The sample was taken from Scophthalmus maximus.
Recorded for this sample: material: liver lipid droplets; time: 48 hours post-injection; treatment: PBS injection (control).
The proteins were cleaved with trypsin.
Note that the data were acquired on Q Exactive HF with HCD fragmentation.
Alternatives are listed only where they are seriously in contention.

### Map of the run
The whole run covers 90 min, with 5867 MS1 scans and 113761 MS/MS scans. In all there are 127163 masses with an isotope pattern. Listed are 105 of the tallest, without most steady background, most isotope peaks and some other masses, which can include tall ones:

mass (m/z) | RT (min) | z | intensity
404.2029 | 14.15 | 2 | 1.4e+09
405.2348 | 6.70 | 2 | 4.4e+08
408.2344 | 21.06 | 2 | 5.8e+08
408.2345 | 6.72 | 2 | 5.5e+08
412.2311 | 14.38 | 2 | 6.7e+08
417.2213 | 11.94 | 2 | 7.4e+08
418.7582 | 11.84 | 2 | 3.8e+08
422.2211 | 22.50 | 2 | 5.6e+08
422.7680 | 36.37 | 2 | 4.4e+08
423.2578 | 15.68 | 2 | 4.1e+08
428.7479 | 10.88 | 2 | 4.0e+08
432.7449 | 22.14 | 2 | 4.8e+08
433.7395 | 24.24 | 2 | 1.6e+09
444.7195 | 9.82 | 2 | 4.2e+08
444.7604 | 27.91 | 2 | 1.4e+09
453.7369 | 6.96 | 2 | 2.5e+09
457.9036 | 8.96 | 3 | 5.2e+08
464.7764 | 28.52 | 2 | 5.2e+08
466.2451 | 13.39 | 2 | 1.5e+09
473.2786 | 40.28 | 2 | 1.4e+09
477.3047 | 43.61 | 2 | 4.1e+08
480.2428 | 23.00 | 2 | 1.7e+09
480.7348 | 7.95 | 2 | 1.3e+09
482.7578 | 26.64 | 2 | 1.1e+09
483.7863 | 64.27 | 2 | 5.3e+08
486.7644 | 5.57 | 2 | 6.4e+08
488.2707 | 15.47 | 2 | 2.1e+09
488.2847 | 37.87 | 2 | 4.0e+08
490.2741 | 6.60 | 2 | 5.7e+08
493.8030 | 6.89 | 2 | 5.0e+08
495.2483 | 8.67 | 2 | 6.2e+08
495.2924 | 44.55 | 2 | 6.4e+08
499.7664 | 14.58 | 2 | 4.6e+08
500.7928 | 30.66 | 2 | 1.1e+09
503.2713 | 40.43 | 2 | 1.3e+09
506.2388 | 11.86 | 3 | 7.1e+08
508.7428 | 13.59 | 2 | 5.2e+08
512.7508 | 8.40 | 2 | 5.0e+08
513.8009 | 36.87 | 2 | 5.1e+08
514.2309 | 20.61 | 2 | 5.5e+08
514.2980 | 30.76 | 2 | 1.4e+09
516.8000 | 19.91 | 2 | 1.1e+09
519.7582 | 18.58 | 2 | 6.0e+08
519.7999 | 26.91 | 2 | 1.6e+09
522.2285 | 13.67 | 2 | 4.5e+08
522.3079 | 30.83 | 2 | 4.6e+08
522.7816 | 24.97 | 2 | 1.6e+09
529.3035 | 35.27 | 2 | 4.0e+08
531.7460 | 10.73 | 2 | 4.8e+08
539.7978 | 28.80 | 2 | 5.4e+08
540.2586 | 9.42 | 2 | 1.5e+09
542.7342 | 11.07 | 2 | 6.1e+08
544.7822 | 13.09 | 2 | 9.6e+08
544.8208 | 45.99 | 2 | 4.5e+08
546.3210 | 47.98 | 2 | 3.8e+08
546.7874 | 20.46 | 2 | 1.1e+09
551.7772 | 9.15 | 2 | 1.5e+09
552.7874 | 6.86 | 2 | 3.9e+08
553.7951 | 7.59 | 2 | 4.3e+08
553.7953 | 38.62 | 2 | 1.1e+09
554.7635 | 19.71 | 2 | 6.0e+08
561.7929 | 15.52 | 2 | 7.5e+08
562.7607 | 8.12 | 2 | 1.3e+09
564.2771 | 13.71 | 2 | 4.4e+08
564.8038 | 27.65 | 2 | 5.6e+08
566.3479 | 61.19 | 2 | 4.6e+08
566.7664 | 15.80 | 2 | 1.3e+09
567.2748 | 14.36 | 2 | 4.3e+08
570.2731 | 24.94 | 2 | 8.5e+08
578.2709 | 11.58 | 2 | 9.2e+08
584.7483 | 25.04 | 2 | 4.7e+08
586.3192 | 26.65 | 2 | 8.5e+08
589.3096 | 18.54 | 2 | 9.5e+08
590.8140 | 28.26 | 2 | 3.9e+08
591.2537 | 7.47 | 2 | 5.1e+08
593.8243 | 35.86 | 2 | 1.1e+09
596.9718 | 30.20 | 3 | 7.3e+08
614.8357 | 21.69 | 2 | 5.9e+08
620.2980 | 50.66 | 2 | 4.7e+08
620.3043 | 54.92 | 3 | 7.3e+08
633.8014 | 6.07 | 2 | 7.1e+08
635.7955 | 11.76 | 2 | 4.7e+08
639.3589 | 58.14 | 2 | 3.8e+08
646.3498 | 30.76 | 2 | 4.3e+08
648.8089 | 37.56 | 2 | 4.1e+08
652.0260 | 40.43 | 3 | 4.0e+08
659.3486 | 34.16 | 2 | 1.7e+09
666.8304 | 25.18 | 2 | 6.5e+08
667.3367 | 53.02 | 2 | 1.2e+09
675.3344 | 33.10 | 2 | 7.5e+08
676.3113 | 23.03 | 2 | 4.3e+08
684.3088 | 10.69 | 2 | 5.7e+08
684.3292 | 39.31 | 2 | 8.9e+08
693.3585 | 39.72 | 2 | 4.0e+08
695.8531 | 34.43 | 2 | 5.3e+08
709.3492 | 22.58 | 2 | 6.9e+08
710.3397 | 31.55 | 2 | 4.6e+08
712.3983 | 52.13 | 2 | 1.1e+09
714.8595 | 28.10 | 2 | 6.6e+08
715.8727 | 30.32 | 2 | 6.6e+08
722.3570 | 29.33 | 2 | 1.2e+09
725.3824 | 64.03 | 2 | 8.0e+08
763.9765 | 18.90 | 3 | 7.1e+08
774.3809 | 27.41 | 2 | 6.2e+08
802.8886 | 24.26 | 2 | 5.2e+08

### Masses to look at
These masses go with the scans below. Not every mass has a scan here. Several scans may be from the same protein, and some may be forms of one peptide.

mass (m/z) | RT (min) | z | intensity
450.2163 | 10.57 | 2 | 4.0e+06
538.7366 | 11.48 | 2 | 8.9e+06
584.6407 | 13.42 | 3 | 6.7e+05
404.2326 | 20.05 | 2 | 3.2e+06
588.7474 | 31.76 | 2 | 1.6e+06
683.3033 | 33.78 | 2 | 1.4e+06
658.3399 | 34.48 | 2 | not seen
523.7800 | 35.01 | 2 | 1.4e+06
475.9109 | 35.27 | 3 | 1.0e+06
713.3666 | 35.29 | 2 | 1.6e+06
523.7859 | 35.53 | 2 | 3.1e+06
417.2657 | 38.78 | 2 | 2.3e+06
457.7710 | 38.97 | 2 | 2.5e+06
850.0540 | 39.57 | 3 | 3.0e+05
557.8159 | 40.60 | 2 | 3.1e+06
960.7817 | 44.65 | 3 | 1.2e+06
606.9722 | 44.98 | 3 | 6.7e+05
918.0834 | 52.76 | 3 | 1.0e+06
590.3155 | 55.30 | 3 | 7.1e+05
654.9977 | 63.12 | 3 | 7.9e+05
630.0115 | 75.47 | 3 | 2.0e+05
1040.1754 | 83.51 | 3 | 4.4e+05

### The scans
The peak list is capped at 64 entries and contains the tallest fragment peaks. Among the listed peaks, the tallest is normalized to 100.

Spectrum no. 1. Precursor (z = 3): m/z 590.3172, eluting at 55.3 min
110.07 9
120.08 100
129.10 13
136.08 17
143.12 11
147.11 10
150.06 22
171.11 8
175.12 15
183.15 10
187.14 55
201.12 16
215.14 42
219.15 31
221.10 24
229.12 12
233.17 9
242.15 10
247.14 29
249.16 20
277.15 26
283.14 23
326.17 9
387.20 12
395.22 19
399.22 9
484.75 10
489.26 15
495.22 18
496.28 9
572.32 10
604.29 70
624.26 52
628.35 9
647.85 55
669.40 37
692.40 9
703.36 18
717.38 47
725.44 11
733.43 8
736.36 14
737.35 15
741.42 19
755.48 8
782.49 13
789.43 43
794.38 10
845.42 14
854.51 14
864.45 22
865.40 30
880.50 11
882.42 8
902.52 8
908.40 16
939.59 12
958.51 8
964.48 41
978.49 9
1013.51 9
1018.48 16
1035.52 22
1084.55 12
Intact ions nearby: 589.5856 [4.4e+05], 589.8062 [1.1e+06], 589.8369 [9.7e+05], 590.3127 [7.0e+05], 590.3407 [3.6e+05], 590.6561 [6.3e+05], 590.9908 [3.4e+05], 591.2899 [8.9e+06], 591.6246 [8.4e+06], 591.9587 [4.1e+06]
Peptide call: VFVEPLASHEWSVLR [99%]
Source protein: Large ribosomal subunit protein uL24m (SMAX5B_015684, A0A2U9CZI0)
Fragment assignments: {"175.12": "y_1", "789.43": "y_6", "395.22": "y_6^2", "1013.51": "y_8", "1084.55": "y_9", "647.85": "y_11^2", "247.14": "b_2", "572.32": "b_5", "703.36": "y_12-H2O^2", "219.15": "a_2", "326.17": "int(VEP)", "110.07": "imm. H", "120.08": "imm. F"}

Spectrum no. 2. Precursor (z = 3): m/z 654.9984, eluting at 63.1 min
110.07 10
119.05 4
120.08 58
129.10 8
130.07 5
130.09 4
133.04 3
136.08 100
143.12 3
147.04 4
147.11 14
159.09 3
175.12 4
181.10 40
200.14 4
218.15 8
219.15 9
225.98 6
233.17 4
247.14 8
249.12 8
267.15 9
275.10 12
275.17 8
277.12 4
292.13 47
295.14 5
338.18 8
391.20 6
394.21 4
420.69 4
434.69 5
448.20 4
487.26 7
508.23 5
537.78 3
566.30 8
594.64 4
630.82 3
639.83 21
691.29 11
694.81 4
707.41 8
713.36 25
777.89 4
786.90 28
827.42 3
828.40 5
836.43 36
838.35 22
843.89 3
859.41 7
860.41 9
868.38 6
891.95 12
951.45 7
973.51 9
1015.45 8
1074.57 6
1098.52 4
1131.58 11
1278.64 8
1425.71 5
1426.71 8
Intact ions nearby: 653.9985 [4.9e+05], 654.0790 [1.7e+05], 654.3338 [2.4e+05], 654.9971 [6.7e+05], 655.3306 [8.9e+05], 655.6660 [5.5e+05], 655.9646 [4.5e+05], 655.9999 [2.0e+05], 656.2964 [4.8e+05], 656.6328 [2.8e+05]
Peptide call: YQVFFFGTHETAFLGAK [99%]
Source protein: Large ribosomal subunit protein uL24m (SMAX5B_015684, A0A2U9CZI0)
Fragment assignments: {"147.11": "y_1", "218.15": "y_2", "275.17": "y_3", "707.41": "y_7", "973.51": "y_9", "487.26": "y_9^2", "1074.57": "y_10", "537.78": "y_10^2", "1131.58": "y_11", "566.30": "y_11^2", "1278.64": "y_12", "639.83": "y_12^2", "1425.71": "y_13", "713.36": "y_13^2", "786.90": "y_14^2", "836.43": "y_15^2", "292.13": "b_2", "391.20": "b_3", "129.10": "y_1-H2O", "130.09": "y_1-NH3", "200.14": "y_2-H2O", "630.82": "y_12-H2O^2", "777.89": "y_14-H2O^2", "827.42": "y_15-H2O^2", "891.95": "y_16-NH3^2", "275.10": "b_2-NH3", "219.15": "int(VF-CO)", "247.14": "int(VF)", "267.15": "int(FF-CO)", "295.14": "int(FF)", "394.21": "int(VFF)", "110.07": "imm. H", "120.08": "imm. F", "136.08": "imm. Y", "1426.71": "y_13 13C"}
Likely co-fragmented peptide: SLHSPWC[+57.0215]FLFNEDDAK [z=3] - b_3 338.18, y_4 448.20, y_6 691.29, y_7 838.35, b_7 868.38, b_8 1015.45, y_9 1098.52

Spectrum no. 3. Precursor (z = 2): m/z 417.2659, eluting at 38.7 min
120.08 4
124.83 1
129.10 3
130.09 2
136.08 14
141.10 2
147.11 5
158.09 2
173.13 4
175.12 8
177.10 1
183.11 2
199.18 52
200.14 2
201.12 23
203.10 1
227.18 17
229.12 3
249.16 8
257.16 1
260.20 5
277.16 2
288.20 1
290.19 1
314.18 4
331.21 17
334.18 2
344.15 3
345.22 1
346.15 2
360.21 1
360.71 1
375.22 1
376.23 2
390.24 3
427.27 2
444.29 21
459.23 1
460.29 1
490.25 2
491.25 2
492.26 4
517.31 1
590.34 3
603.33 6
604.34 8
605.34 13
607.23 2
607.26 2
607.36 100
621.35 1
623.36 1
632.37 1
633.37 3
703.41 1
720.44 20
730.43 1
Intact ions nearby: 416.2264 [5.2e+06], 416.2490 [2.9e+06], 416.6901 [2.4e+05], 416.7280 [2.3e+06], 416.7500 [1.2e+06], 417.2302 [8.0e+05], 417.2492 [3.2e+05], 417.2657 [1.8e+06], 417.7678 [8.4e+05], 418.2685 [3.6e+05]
Peptide call: LLYLGVR [80%] or other [20%]
Source protein: Putative optic atrophy 3 protein (SMAX5B_019898, A0A2U9B3X9), if the peptide is right
Fragment assignments: {"175.12": "y_1", "331.21": "y_3", "444.29": "y_4", "607.36": "y_5", "720.44": "y_6", "227.18": "b_2", "390.24": "b_3", "158.09": "y_1-NH3", "257.16": "y_2-NH3", "314.18": "y_3-NH3", "427.27": "y_4-NH3", "590.34": "y_5-NH3", "703.41": "y_6-NH3", "199.18": "a_2", "249.16": "int(LY-CO)", "277.16": "int(LY)", "136.08": "imm. Y"}

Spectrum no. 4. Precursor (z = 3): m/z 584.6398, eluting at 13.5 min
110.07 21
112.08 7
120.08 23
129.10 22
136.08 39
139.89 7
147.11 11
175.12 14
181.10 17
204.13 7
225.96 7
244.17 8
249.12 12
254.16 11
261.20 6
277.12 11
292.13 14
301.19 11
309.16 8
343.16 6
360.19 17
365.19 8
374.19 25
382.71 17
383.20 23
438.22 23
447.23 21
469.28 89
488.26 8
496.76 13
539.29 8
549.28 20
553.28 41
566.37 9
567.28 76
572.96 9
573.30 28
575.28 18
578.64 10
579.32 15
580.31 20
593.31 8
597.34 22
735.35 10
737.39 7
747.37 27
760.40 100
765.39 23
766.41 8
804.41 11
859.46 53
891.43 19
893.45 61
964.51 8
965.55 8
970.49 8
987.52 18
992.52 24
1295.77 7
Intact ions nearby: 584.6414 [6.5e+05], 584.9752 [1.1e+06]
Peptide call: RPEPSPTQVYQPAGPK [99%]
Source protein: LIM domain containing preferred translocation partner in lipoma (LPP, A0A8D2ZGA5)
Fragment assignments: {"147.11": "y_1", "244.17": "y_2", "301.19": "y_3", "469.28": "y_5", "597.34": "y_6", "760.40": "y_7", "859.46": "y_8", "987.52": "y_9", "593.31": "y_11^2", "254.16": "b_2", "383.20": "b_3", "567.28": "b_5", "765.39": "b_7", "893.45": "b_8", "447.23": "b_8^2", "992.52": "b_9", "496.76": "b_9^2", "129.10": "y_1-H2O", "580.31": "y_6-NH3", "970.49": "y_9-NH3", "365.19": "b_3-H2O", "549.28": "b_5-H2O", "747.37": "b_7-H2O", "374.19": "b_7-H2O^2", "438.22": "b_8-H2O^2", "578.64": "p-H2O^3", "292.13": "int(YQ)", "136.08": "imm. Y"}

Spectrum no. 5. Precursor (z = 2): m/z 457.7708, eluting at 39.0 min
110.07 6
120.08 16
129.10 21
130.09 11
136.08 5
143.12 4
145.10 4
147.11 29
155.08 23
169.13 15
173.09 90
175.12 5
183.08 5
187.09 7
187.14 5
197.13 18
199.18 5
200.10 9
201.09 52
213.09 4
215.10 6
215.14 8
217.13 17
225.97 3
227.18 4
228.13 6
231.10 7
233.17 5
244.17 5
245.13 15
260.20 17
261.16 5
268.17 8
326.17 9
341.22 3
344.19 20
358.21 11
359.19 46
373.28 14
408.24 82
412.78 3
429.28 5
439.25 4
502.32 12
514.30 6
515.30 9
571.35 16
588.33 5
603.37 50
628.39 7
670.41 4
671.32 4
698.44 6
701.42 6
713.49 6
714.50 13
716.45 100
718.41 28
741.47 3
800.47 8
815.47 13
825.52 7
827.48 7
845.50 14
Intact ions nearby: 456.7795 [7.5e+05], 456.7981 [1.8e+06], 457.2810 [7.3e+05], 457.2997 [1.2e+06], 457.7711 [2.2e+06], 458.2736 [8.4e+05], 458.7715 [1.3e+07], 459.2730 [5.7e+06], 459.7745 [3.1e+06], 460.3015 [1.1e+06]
Peptide call: VPFLVPDK [65%] or VPFIVPDK [30%]
Source protein: SH2 domain-containing protein (F2P81_015248, A0A6A4SLA5)
Fragment assignments (best match): {"147.11": "y_1", "359.19": "y_3", "571.35": "y_5", "718.41": "y_6", "815.47": "y_7", "408.24": "y_7^2", "197.13": "b_2", "129.10": "y_1-H2O", "130.09": "y_1-NH3", "169.13": "a_2", "358.21": "int(PFL)", "120.08": "imm. F"}

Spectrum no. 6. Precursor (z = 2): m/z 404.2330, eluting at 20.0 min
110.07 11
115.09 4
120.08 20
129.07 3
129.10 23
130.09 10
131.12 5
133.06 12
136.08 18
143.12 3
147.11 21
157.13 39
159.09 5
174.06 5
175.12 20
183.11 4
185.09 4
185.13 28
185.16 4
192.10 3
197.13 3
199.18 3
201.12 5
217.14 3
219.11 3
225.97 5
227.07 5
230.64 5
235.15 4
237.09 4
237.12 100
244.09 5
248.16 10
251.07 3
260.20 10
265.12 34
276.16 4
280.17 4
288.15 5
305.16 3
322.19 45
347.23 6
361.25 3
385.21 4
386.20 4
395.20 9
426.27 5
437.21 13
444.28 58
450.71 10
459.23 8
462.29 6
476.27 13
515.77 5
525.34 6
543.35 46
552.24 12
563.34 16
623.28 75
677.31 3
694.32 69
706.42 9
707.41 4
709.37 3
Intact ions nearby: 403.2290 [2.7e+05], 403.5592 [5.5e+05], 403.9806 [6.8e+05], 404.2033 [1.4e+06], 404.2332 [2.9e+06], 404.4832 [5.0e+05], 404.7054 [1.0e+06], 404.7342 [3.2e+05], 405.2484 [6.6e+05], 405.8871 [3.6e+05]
Peptide call: TYVPSLK [99%]
Source protein: Large ribosomal subunit protein uL24m (SMAX5B_015684, A0A2U9CZI0)
Fragment assignments: {"147.11": "y_1", "260.20": "y_2", "347.23": "y_3", "444.28": "y_4", "543.35": "y_5", "706.42": "y_6", "265.12": "b_2", "129.10": "y_1-H2O", "130.09": "y_1-NH3", "426.27": "y_4-H2O", "525.34": "y_5-H2O", "237.12": "a_2", "136.08": "imm. Y"}
Likely co-fragmented peptide: LAADDFR [z=2] - y_1 175.12, b_2 185.13, y_2 322.19, y_3 437.21, y_4 552.24, y_5 623.28, y_6 694.32

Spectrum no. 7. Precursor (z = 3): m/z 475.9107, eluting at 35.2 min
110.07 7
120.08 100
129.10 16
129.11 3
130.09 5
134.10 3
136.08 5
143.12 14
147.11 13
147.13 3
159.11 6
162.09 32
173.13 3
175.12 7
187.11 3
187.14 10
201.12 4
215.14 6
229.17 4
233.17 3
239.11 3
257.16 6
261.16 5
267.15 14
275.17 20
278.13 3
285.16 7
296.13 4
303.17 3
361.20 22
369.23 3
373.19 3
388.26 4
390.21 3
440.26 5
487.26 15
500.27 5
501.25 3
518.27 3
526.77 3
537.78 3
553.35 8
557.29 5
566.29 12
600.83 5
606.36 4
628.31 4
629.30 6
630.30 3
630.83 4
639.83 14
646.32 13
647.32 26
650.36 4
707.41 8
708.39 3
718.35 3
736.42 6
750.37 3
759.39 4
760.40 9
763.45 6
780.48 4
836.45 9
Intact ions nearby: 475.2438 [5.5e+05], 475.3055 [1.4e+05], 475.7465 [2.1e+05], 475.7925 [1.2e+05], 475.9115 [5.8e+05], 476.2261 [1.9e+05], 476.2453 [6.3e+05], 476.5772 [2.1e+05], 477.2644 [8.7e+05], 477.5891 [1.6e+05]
Against scan 2, this peptide measures about 537.26 Da lighter. The peaks in common include that scan's y_1, y_3, y_7, y_9^2, y_10^2, y_11^2 and y_12^2.
Peptide call: FFGTHETAFLGAK [99%]
Source protein: Large ribosomal subunit protein uL24m (SMAX5B_015684, A0A2U9CZI0)
Fragment assignments: {"147.11": "y_1", "275.17": "y_3", "388.26": "y_4", "606.36": "y_6", "707.41": "y_7", "836.45": "y_8", "487.26": "y_9^2", "537.78": "y_10^2", "566.29": "y_11^2", "639.83": "y_12^2", "129.10": "y_1-H2O", "130.09": "y_1-NH3", "201.12": "y_2-NH3", "557.29": "y_11-H2O^2", "630.83": "y_12-H2O^2", "267.15": "a_2", "239.11": "int(TH)", "278.13": "int(GTH-H2O)", "296.13": "int(GTH)", "110.07": "imm. H", "120.08": "imm. F"}

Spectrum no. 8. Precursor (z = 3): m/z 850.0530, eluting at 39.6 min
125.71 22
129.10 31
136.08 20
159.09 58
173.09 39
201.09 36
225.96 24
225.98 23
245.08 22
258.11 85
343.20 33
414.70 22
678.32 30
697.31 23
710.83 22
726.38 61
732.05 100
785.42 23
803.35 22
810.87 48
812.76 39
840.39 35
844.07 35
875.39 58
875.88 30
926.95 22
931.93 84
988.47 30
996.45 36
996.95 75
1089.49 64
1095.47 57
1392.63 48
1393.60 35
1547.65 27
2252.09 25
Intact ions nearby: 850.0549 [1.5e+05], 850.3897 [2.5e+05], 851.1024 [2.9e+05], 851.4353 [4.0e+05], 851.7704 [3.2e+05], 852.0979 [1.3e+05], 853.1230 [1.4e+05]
Peptide call: AEGLWEIENNPTVTHEDYESSK [90%]
Source protein: Large ribosomal subunit protein uL24m (SMAX5B_015684, A0A2U9CZI0)
Fragment assignments: {"1095.47": "y_9", "1392.63": "y_12", "810.87": "y_14^2", "875.39": "y_15^2", "931.93": "y_16^2", "996.45": "y_17^2", "1089.49": "y_18^2", "201.09": "b_2", "258.11": "b_3", "129.10": "y_1-H2O", "173.09": "a_2", "844.07": "p-H2O^3", "245.08": "int(ED)", "136.08": "imm. Y", "159.09": "imm. W", "996.95": "y_17^2 13C"}

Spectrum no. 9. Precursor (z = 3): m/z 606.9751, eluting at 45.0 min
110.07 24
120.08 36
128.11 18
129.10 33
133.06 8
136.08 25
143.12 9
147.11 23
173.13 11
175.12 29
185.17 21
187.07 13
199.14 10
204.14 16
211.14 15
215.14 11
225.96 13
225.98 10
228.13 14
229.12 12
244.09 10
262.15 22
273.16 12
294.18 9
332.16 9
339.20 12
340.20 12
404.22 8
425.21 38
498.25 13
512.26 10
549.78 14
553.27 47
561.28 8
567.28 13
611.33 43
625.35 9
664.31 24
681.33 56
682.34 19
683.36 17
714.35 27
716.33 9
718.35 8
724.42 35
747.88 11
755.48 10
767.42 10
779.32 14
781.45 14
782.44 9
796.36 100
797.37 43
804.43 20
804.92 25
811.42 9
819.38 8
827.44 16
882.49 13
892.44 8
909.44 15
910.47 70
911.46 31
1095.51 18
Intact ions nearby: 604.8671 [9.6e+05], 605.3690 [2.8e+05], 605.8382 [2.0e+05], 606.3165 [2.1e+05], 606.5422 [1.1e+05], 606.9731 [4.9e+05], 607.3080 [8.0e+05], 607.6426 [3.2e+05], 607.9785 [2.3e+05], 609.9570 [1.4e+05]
Peptide call: VFHNLLGEIDQQYSR [99%]
Source protein: SH2 domain-containing protein (F2P81_015248, A0A6A4SLA5)
Fragment assignments: {"175.12": "y_1", "262.15": "y_2", "425.21": "y_3", "553.27": "y_4", "681.33": "y_5", "796.36": "y_6", "909.44": "y_7", "1095.51": "y_9", "498.25": "b_4", "611.33": "b_5", "724.42": "b_6", "910.47": "b_8", "664.31": "y_5-NH3", "332.16": "y_5-H2O^2", "561.28": "b_10-NH3^2", "882.49": "a_8", "187.07": "int(GE)", "228.13": "int(NL)", "229.12": "int(ID)", "244.09": "int(DQ)", "512.26": "int(FHNL)", "110.07": "imm. H", "120.08": "imm. F", "136.08": "imm. Y"}

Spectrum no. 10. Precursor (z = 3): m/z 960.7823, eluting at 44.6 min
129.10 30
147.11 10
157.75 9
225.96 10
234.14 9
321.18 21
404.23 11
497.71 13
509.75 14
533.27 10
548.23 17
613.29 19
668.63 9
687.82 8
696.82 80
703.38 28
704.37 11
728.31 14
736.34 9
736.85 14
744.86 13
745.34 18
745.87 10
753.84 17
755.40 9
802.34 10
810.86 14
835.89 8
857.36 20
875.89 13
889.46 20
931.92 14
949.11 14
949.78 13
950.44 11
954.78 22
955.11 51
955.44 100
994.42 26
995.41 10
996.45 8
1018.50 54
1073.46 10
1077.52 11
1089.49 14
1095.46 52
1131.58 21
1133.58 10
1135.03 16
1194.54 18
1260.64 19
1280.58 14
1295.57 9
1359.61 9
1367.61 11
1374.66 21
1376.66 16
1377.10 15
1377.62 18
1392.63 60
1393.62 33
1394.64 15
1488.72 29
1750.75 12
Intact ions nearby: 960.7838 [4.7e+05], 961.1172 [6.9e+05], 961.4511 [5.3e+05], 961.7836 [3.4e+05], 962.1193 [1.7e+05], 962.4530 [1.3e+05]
Relative to scan 8, this peptide measures about 332.19 Da heavier. The peaks in common include that scan's y_9, y_12, y_14^2, y_16^2, y_17^2 and y_18^2. Moved by the same mass: that scan's b_2 to 533.27 (b_5 here).
Peptide call: KGFAEGLWEIENNPTVTHEDYESSK [99%]
Source protein: Large ribosomal subunit protein uL24m (SMAX5B_015684, A0A2U9CZI0)
Fragment assignments: {"147.11": "y_1", "234.14": "y_2", "321.18": "y_3", "613.29": "y_5", "728.31": "y_6", "857.36": "y_7", "994.42": "y_8", "497.71": "y_8^2", "1095.46": "y_9", "548.23": "y_9^2", "1194.54": "y_10", "1295.57": "y_11", "1392.63": "y_12", "696.82": "y_12^2", "753.84": "y_13^2", "810.86": "y_14^2", "931.92": "y_16^2", "996.45": "y_17^2", "1089.49": "y_18^2", "404.23": "b_4", "533.27": "b_5", "703.38": "b_7", "889.46": "b_8", "1018.50": "b_9", "509.75": "b_9^2", "1131.58": "b_10", "1260.64": "b_11", "1374.66": "b_12", "1488.72": "b_13", "744.86": "b_13^2", "1280.58": "b_22^2", "1367.61": "b_24^2", "129.10": "y_1-H2O", "687.82": "y_12-H2O^2", "802.34": "y_14-NH3^2", "736.34": "b_13-NH3^2", "954.78": "p-H2O^3", "955.11": "p-NH3^3", "736.85": "b_13-NH3^2 13C", "955.44": "p-NH3^3 13C"}

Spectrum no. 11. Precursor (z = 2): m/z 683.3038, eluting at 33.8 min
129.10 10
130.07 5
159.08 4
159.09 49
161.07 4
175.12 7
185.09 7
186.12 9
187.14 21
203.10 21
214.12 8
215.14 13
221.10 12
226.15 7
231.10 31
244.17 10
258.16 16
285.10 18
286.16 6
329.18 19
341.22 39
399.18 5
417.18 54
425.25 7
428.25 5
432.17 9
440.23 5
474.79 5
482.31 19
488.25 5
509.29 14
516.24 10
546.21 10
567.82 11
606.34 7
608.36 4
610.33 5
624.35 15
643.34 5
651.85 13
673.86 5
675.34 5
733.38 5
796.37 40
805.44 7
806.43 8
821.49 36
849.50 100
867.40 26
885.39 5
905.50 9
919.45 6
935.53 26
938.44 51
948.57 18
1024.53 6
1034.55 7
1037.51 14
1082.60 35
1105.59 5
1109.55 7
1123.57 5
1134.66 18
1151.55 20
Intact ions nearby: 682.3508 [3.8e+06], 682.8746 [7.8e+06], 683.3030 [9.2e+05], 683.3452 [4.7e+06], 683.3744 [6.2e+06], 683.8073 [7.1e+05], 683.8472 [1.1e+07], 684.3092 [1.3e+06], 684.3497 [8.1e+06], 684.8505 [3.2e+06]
Peptide call: no reliable match
Several fragments fit a peptide of similar m/z: M[+15.9949]HFNPELPPLR [z=2] - y_1 175.12, b_2 285.10, b_3 432.17, y_4 482.31, b_4 546.21, y_7 821.49, b_7 885.39, y_8 935.53, y_9 1082.60

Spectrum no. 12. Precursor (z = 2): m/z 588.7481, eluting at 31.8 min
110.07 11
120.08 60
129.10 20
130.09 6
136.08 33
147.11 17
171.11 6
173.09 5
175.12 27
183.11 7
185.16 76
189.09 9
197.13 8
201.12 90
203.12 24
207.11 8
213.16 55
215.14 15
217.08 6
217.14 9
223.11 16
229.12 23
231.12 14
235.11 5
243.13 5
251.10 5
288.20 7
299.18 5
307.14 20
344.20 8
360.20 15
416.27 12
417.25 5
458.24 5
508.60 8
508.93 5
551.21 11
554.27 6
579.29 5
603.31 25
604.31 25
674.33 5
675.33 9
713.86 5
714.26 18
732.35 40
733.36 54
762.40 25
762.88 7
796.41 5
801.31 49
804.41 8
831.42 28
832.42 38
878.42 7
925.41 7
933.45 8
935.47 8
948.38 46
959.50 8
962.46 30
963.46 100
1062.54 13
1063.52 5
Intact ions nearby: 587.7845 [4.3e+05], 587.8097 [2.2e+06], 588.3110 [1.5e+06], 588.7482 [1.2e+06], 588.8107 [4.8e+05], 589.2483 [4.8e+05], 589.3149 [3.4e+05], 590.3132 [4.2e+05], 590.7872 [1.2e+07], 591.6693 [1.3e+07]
Peptide call: DLFSYDEC[+57.0215]K [80%] or other [20%]
Source protein: Large ribosomal subunit protein uL24m (SMAX5B_015684, A0A2U9CZI0), if the peptide is right
Fragment assignments: {"147.11": "y_1", "307.14": "y_2", "551.21": "y_4", "801.31": "y_6", "948.38": "y_7", "229.12": "b_2", "129.10": "y_1-H2O", "130.09": "y_1-NH3", "201.12": "a_2", "120.08": "imm. F", "136.08": "imm. Y"}
Likely co-fragmented peptide: LVMVEGELER [z=2] - y_1 175.12, b_2 213.16, b_3 344.20, y_5 603.31, y_6 732.35, y_7 831.42, y_8 962.46

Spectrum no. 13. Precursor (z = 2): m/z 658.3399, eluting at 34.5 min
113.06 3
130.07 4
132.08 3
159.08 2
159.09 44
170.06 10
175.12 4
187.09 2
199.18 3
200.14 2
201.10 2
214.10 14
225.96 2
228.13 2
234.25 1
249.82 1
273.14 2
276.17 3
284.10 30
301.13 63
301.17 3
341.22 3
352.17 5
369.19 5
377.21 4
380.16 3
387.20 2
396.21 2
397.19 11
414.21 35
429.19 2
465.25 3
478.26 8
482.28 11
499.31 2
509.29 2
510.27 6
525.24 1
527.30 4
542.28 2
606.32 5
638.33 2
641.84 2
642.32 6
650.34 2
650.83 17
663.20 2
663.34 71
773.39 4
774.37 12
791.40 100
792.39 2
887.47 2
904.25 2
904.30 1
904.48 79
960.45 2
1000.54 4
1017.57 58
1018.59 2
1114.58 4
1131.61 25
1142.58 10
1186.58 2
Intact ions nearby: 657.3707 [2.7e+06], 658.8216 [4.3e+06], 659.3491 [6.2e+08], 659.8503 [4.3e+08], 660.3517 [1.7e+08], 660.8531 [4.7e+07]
Peptide call: WNQLQQLETR [30%] or other [70%]
Source protein: SH2 domain-containing protein (F2P81_015248, A0A6A4SLA5), if the peptide is right
Fragment assignments: {"175.12": "y_1", "276.17": "y_2", "301.13": "b_2", "429.19": "b_3", "542.28": "b_4", "387.20": "y_3-H2O", "284.10": "b_2-NH3", "525.24": "b_4-NH3", "273.14": "a_2", "159.09": "imm. W"}

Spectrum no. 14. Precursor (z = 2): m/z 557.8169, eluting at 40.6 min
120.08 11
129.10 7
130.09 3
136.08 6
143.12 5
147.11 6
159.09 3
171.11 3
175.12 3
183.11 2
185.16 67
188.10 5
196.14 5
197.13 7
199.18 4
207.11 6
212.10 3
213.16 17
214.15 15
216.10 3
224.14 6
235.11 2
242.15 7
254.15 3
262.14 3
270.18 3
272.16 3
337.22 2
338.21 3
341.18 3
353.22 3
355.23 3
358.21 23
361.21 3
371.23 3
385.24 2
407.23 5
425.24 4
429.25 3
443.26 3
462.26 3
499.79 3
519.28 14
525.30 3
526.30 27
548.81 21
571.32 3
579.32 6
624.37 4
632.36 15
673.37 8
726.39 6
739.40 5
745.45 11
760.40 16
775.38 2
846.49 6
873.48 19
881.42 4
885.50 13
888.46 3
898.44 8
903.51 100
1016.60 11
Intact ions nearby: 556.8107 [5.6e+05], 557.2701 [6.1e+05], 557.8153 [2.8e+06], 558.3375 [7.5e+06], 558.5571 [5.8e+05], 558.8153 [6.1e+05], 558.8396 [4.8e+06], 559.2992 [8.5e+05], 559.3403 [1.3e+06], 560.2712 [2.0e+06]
Peptide call: QLLSFPAPNK [99%]
Source protein: Putative optic atrophy 3 protein (SMAX5B_019898, A0A2U9B3X9)
Fragment assignments: {"147.11": "y_1", "358.21": "y_3", "429.25": "y_4", "526.30": "y_5", "673.37": "y_6", "760.40": "y_7", "873.48": "y_8", "242.15": "b_2", "355.23": "b_3", "129.10": "y_1-H2O", "130.09": "y_1-NH3", "341.18": "y_3-NH3", "224.14": "b_2-H2O", "337.22": "b_3-H2O", "338.21": "b_3-NH3", "425.24": "b_4-NH3", "571.32": "b_5-H2O", "214.15": "a_2", "548.81": "p-H2O^2", "120.08": "imm. F"}
Likely co-fragmented peptide: VIGTLLGTVDK [z=2] - b_2 213.16, y_2 262.14, b_3 270.18, y_3 361.21, b_4 371.23, y_4 462.26, y_5 519.28, y_6 632.36, y_7 745.45, y_8 846.49, y_9 903.51, y_10 1016.60

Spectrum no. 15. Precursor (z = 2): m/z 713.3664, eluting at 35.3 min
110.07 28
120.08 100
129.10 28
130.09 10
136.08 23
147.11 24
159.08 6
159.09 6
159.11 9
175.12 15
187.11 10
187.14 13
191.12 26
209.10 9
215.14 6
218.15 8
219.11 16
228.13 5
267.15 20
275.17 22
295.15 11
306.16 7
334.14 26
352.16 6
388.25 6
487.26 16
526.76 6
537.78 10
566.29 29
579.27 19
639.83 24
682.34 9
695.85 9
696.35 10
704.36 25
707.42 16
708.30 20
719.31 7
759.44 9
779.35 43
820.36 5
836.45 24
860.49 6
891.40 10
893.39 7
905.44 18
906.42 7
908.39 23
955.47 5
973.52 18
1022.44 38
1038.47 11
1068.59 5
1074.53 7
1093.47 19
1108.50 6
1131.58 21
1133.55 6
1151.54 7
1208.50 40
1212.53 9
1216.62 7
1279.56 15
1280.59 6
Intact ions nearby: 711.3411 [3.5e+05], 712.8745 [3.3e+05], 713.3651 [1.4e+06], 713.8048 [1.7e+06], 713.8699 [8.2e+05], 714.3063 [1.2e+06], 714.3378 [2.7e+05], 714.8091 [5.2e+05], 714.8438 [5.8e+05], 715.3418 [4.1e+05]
The same neutral mass as scan 7, in a different charge state and at about the same time. Shared peaks include that scan's y_3, y_4, y_7, y_8, y_9^2, y_10^2, y_11^2 and y_12^2.
Peptide call: FFGTHETAFLGAK [99%]
Source protein: Large ribosomal subunit protein uL24m (SMAX5B_015684, A0A2U9CZI0)
Fragment assignments: {"147.11": "y_1", "218.15": "y_2", "275.17": "y_3", "388.25": "y_4", "707.42": "y_7", "836.45": "y_8", "973.52": "y_9", "487.26": "y_9^2", "537.78": "y_10^2", "1131.58": "y_11", "566.29": "y_11^2", "639.83": "y_12^2", "295.15": "b_2", "352.16": "b_3", "719.31": "b_6", "820.36": "b_7", "891.40": "b_8", "1038.47": "b_9", "1151.54": "b_10", "129.10": "y_1-H2O", "130.09": "y_1-NH3", "1133.55": "b_10-H2O", "267.15": "a_2", "704.36": "p-H2O^2", "159.08": "int(GT)", "191.12": "int(AF-CO)", "219.11": "int(AF)", "110.07": "imm. H", "120.08": "imm. F"}

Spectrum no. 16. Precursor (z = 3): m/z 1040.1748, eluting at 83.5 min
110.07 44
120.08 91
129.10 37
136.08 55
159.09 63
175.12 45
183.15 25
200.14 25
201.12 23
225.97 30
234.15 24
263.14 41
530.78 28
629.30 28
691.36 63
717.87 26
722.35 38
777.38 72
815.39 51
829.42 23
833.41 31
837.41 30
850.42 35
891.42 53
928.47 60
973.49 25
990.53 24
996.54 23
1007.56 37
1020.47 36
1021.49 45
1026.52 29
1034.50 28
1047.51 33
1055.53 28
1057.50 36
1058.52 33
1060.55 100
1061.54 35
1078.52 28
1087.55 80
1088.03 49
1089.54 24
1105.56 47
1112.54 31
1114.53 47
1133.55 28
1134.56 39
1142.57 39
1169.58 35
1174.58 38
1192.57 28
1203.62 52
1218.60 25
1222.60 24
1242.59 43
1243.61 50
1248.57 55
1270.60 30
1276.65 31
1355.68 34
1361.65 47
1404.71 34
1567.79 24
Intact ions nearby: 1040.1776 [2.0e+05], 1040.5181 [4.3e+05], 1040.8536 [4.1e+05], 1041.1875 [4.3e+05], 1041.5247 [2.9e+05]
Peptide call: HYLSQWIEGQLWDVIDLENPQEEFK as its M+2 isotope [99%]
Source protein: SH2 domain-containing protein (F2P81_015248, A0A6A4SLA5)
Fragment assignments: {"777.38": "y_6", "891.42": "y_7", "1020.47": "y_8", "1133.55": "y_9", "1248.57": "y_10", "1361.65": "y_11", "629.30": "b_5", "815.39": "b_6", "928.47": "b_7", "1057.50": "b_8", "1114.53": "b_9", "1242.59": "b_10", "1355.68": "b_11", "129.10": "y_1-H2O", "722.35": "y_12-NH3^2", "1021.49": "y_17-H2O^2", "1142.57": "y_19-H2O^2", "110.07": "imm. H", "120.08": "imm. F", "136.08": "imm. Y", "159.09": "imm. W", "1134.56": "y_9 13C"}

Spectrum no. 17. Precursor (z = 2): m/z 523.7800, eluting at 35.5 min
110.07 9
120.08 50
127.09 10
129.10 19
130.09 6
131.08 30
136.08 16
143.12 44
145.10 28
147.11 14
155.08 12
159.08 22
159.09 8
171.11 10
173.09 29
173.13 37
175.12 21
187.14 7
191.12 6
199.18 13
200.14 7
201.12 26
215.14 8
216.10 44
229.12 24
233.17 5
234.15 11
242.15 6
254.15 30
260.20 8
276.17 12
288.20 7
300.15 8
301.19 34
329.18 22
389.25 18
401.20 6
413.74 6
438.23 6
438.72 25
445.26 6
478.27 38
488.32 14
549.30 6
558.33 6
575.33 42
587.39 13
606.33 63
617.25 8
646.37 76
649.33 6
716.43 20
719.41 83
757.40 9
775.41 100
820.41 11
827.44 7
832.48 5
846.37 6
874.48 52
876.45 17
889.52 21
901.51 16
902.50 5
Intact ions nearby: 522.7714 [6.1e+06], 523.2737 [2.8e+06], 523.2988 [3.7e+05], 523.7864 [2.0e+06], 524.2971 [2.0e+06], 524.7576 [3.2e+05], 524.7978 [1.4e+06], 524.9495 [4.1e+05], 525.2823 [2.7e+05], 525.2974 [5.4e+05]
Peptide call: ATVEAWLTR [90%]
Source protein: SH2 domain-containing protein (F2P81_015248, A0A6A4SLA5)
Fragment assignments: {"175.12": "y_1", "276.17": "y_2", "389.25": "y_3", "575.33": "y_4", "646.37": "y_5", "775.41": "y_6", "874.48": "y_7", "173.09": "b_2", "401.20": "b_4", "757.40": "y_6-H2O", "155.08": "b_2-H2O", "254.15": "b_3-H2O", "145.10": "a_2", "300.15": "int(VEA)", "159.09": "imm. W"}

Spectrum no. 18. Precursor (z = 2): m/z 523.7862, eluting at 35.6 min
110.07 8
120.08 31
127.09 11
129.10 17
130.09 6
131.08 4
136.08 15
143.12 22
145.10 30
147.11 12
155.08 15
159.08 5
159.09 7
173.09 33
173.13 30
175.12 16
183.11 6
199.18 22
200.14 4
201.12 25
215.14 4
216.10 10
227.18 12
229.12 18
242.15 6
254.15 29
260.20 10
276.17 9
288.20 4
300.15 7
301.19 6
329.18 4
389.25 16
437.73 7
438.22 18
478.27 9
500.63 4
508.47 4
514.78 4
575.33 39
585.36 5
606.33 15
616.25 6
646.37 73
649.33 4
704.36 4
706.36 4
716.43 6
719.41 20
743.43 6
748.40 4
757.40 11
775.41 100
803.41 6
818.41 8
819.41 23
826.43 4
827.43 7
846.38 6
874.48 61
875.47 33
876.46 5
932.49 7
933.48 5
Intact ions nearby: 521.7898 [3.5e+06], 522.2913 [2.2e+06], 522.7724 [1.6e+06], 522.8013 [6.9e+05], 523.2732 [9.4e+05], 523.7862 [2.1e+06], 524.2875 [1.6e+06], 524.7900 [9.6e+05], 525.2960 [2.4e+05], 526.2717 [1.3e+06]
The same precursor as scan 17 and at about the same time. Recurring here: that scan's b_2, y_1, y_2, y_3, y_4, y_5, y_6 and y_7.
Peptide call: ATVEAWLTR [99%]
Source protein: SH2 domain-containing protein (F2P81_015248, A0A6A4SLA5)
Fragment assignments: {"175.12": "y_1", "276.17": "y_2", "389.25": "y_3", "575.33": "y_4", "646.37": "y_5", "775.41": "y_6", "874.48": "y_7", "173.09": "b_2", "757.40": "y_6-H2O", "155.08": "b_2-H2O", "254.15": "b_3-H2O", "145.10": "a_2", "514.78": "p-H2O^2", "173.13": "int(TV-CO)", "183.11": "int(TV-H2O)", "201.12": "int(TV)", "215.14": "int(LT)", "229.12": "int(VE)", "300.15": "int(VEA)", "159.09": "imm. W"}

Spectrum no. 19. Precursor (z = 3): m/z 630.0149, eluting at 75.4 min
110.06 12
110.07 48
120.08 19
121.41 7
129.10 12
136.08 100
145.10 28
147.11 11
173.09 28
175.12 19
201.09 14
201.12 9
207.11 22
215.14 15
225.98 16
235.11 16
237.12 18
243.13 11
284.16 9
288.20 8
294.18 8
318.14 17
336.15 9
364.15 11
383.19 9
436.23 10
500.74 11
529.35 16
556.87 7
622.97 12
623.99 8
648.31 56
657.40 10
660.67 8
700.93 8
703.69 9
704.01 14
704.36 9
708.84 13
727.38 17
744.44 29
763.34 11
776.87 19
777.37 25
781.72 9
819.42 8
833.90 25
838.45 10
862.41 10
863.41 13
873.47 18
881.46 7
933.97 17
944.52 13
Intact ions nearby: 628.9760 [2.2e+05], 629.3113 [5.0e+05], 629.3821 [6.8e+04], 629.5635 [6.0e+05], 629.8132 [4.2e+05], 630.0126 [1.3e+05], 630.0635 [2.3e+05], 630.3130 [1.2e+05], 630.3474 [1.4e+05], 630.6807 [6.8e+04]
Peptide call: LETWITSLAESQLQIR [90%]
Source protein: SH2 domain-containing protein (F2P81_015248, A0A6A4SLA5)
Fragment assignments: {"175.12": "y_1", "288.20": "y_2", "529.35": "y_4", "657.40": "y_5", "744.44": "y_6", "873.47": "y_7", "243.13": "b_2", "944.52": "b_8", "215.14": "a_2"}

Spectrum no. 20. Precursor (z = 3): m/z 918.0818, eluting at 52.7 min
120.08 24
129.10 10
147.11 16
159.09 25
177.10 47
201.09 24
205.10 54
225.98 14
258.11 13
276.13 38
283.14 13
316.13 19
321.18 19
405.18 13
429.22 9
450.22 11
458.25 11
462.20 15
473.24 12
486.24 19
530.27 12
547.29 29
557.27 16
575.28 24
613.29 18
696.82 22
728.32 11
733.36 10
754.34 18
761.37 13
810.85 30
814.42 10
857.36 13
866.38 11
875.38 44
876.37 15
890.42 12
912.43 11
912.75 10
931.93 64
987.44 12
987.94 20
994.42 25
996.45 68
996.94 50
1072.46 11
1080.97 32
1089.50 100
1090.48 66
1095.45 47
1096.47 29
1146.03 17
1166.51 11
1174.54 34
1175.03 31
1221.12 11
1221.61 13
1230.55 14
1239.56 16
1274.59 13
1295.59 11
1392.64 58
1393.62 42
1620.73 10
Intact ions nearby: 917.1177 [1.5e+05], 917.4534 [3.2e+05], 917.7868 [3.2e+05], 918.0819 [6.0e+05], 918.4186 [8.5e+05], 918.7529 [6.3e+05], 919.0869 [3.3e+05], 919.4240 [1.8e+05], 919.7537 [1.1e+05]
Compared with scan 10, the neutral mass is about 128.10 Da lighter. The peaks in common include scan 10's y_9, y_11, y_12, y_12^2, y_14^2, y_16^2, y_17^2 and y_18^2. Shifted by that mass: scan 10's b_4 to 276.13 (b_3 here), b_7 to 575.28 (b_6 here), b_8 to 761.37 (b_7 here), b_9 to 890.42 (b_8 here).
Peptide call: GFAEGLWEIENNPTVTHEDYESSK [99%]
Source protein: Large ribosomal subunit protein uL24m (SMAX5B_015684, A0A2U9CZI0)
Fragment assignments: {"147.11": "y_1", "321.18": "y_3", "450.22": "y_4", "613.29": "y_5", "728.32": "y_6", "857.36": "y_7", "994.42": "y_8", "1095.45": "y_9", "1295.59": "y_11", "1392.64": "y_12", "696.82": "y_12^2", "1620.73": "y_14", "810.85": "y_14^2", "875.38": "y_15^2", "931.93": "y_16^2", "996.45": "y_17^2", "1089.50": "y_18^2", "1146.03": "y_19^2", "1174.54": "y_20^2", "1274.59": "y_22^2", "205.10": "b_2", "276.13": "b_3", "405.18": "b_4", "462.20": "b_5", "575.28": "b_6", "761.37": "b_7", "890.42": "b_8", "129.10": "y_1-H2O", "866.38": "y_15-H2O^2", "987.44": "y_17-H2O^2", "987.94": "y_17-NH3^2", "1080.97": "y_18-NH3^2", "1230.55": "y_21-NH3^2", "557.27": "b_6-H2O", "177.10": "a_2", "547.29": "a_6", "201.09": "int(AE)", "316.13": "int(WE)", "486.24": "int(EGLW)", "120.08": "imm. F", "159.09": "imm. W"}

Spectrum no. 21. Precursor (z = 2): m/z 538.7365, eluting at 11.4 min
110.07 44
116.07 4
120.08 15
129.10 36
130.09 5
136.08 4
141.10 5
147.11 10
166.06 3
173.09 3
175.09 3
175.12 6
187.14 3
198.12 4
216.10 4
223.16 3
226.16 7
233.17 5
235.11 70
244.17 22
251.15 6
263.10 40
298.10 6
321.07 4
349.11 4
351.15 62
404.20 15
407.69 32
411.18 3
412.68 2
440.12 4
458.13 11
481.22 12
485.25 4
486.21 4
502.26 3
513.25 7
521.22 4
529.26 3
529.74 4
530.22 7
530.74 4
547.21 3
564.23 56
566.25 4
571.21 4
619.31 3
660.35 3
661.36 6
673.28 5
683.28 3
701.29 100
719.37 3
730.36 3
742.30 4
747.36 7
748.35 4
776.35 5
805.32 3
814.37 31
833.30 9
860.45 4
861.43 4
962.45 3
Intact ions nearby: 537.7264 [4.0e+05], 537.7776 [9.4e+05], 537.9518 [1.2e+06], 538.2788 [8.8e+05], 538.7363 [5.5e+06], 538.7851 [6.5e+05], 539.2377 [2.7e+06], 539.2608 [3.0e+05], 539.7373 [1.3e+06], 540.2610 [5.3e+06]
Peptide call: DFIHC[+57.0215]C[+57.0215]PK [99%]
Source protein: RUN domain-containing protein 1 (SMAX5B_011152, A0A2U9CRP5)
Fragment assignments: {"147.11": "y_1", "244.17": "y_2", "404.20": "y_3", "564.23": "y_4", "701.29": "y_5", "351.15": "y_5^2", "814.37": "y_6", "407.69": "y_6^2", "481.22": "y_7^2", "263.10": "b_2", "513.25": "b_4", "673.28": "b_5", "833.30": "b_6", "129.10": "y_1-H2O", "130.09": "y_1-NH3", "226.16": "y_2-H2O", "235.11": "a_2", "485.25": "a_4", "223.16": "int(IH-CO)", "251.15": "int(IH)", "298.10": "int(HC[+57.0215])", "321.07": "int(C[+57.0215]C[+57.0215])", "411.18": "int(IHC[+57.0215])", "458.13": "int(HC[+57.0215]C[+57.0215])", "571.21": "int(IHC[+57.0215]C[+57.0215])", "110.07": "imm. H", "120.08": "imm. F"}

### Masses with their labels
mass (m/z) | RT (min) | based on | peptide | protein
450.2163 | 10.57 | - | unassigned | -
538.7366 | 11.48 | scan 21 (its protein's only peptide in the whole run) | DFIHC[+57.0215]C[+57.0215]PK | RUN domain-containing protein 1 (A0A2U9CRP5) (rests on one peptide)
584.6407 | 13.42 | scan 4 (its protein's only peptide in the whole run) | RPEPSPTQVYQPAGPK | LPP (rests on one peptide)
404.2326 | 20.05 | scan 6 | TYVPSLK | Large ribosomal subunit protein uL24m (A0A2U9CZI0)
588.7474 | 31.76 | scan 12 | DLFSYDEC[+57.0215]K (uncertain) | Large ribosomal subunit protein uL24m (A0A2U9CZI0), if the peptide is right
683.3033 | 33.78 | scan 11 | unassigned | -
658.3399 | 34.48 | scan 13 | WNQLQQLETR (only a guess) | SH2 domain-containing protein (A0A6A4SLA5), if the peptide is right
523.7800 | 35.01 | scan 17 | ATVEAWLTR | SH2 domain-containing protein (A0A6A4SLA5)
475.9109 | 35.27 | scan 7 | FFGTHETAFLGAK | Large ribosomal subunit protein uL24m (A0A2U9CZI0)
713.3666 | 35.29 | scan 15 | FFGTHETAFLGAK | Large ribosomal subunit protein uL24m (A0A2U9CZI0)
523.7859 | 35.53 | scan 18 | ATVEAWLTR | SH2 domain-containing protein (A0A6A4SLA5)
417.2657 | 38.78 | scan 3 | LLYLGVR (uncertain) | Putative optic atrophy 3 protein (A0A2U9B3X9), if the peptide is right
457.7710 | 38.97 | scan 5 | VPFLVPDK (I or L uncertain) | SH2 domain-containing protein (A0A6A4SLA5)
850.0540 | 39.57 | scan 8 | AEGLWEIENNPTVTHEDYESSK | Large ribosomal subunit protein uL24m (A0A2U9CZI0)
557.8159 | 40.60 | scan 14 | QLLSFPAPNK | Putative optic atrophy 3 protein (A0A2U9B3X9)
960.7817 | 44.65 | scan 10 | KGFAEGLWEIENNPTVTHEDYESSK | Large ribosomal subunit protein uL24m (A0A2U9CZI0)
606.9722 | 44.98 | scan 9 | VFHNLLGEIDQQYSR | SH2 domain-containing protein (A0A6A4SLA5)
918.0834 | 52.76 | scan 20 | GFAEGLWEIENNPTVTHEDYESSK | Large ribosomal subunit protein uL24m (A0A2U9CZI0)
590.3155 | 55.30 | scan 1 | VFVEPLASHEWSVLR | Large ribosomal subunit protein uL24m (A0A2U9CZI0)
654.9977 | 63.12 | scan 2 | YQVFFFGTHETAFLGAK | Large ribosomal subunit protein uL24m (A0A2U9CZI0)
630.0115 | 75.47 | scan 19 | LETWITSLAESQLQIR | SH2 domain-containing protein (A0A6A4SLA5)
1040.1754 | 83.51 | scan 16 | HYLSQWIEGQLWDVIDLENPQEEFK as its M+2 isotope | SH2 domain-containing protein (A0A6A4SLA5)

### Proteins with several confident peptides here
- Scans 1, 2, 6, 7, 8, 10, 15 and 20: 7 peptides of Large ribosomal subunit protein uL24m (SMAX5B_015684, A0A2U9CZI0). These scans cover residues 45-61, 80-104, 264-278 and 406-412 of its 1939 residues. Scan 12 may belong here too.
- Scans 5, 9, 16, 17, 18 and 19: 5 peptides of SH2 domain-containing protein (F2P81_015248, A0A6A4SLA5). These scans cover residues 161-175, 369-384, 1097-1121, 1274-1282 and 1559-1566 of its 1813 residues. Scan 13 may belong here too.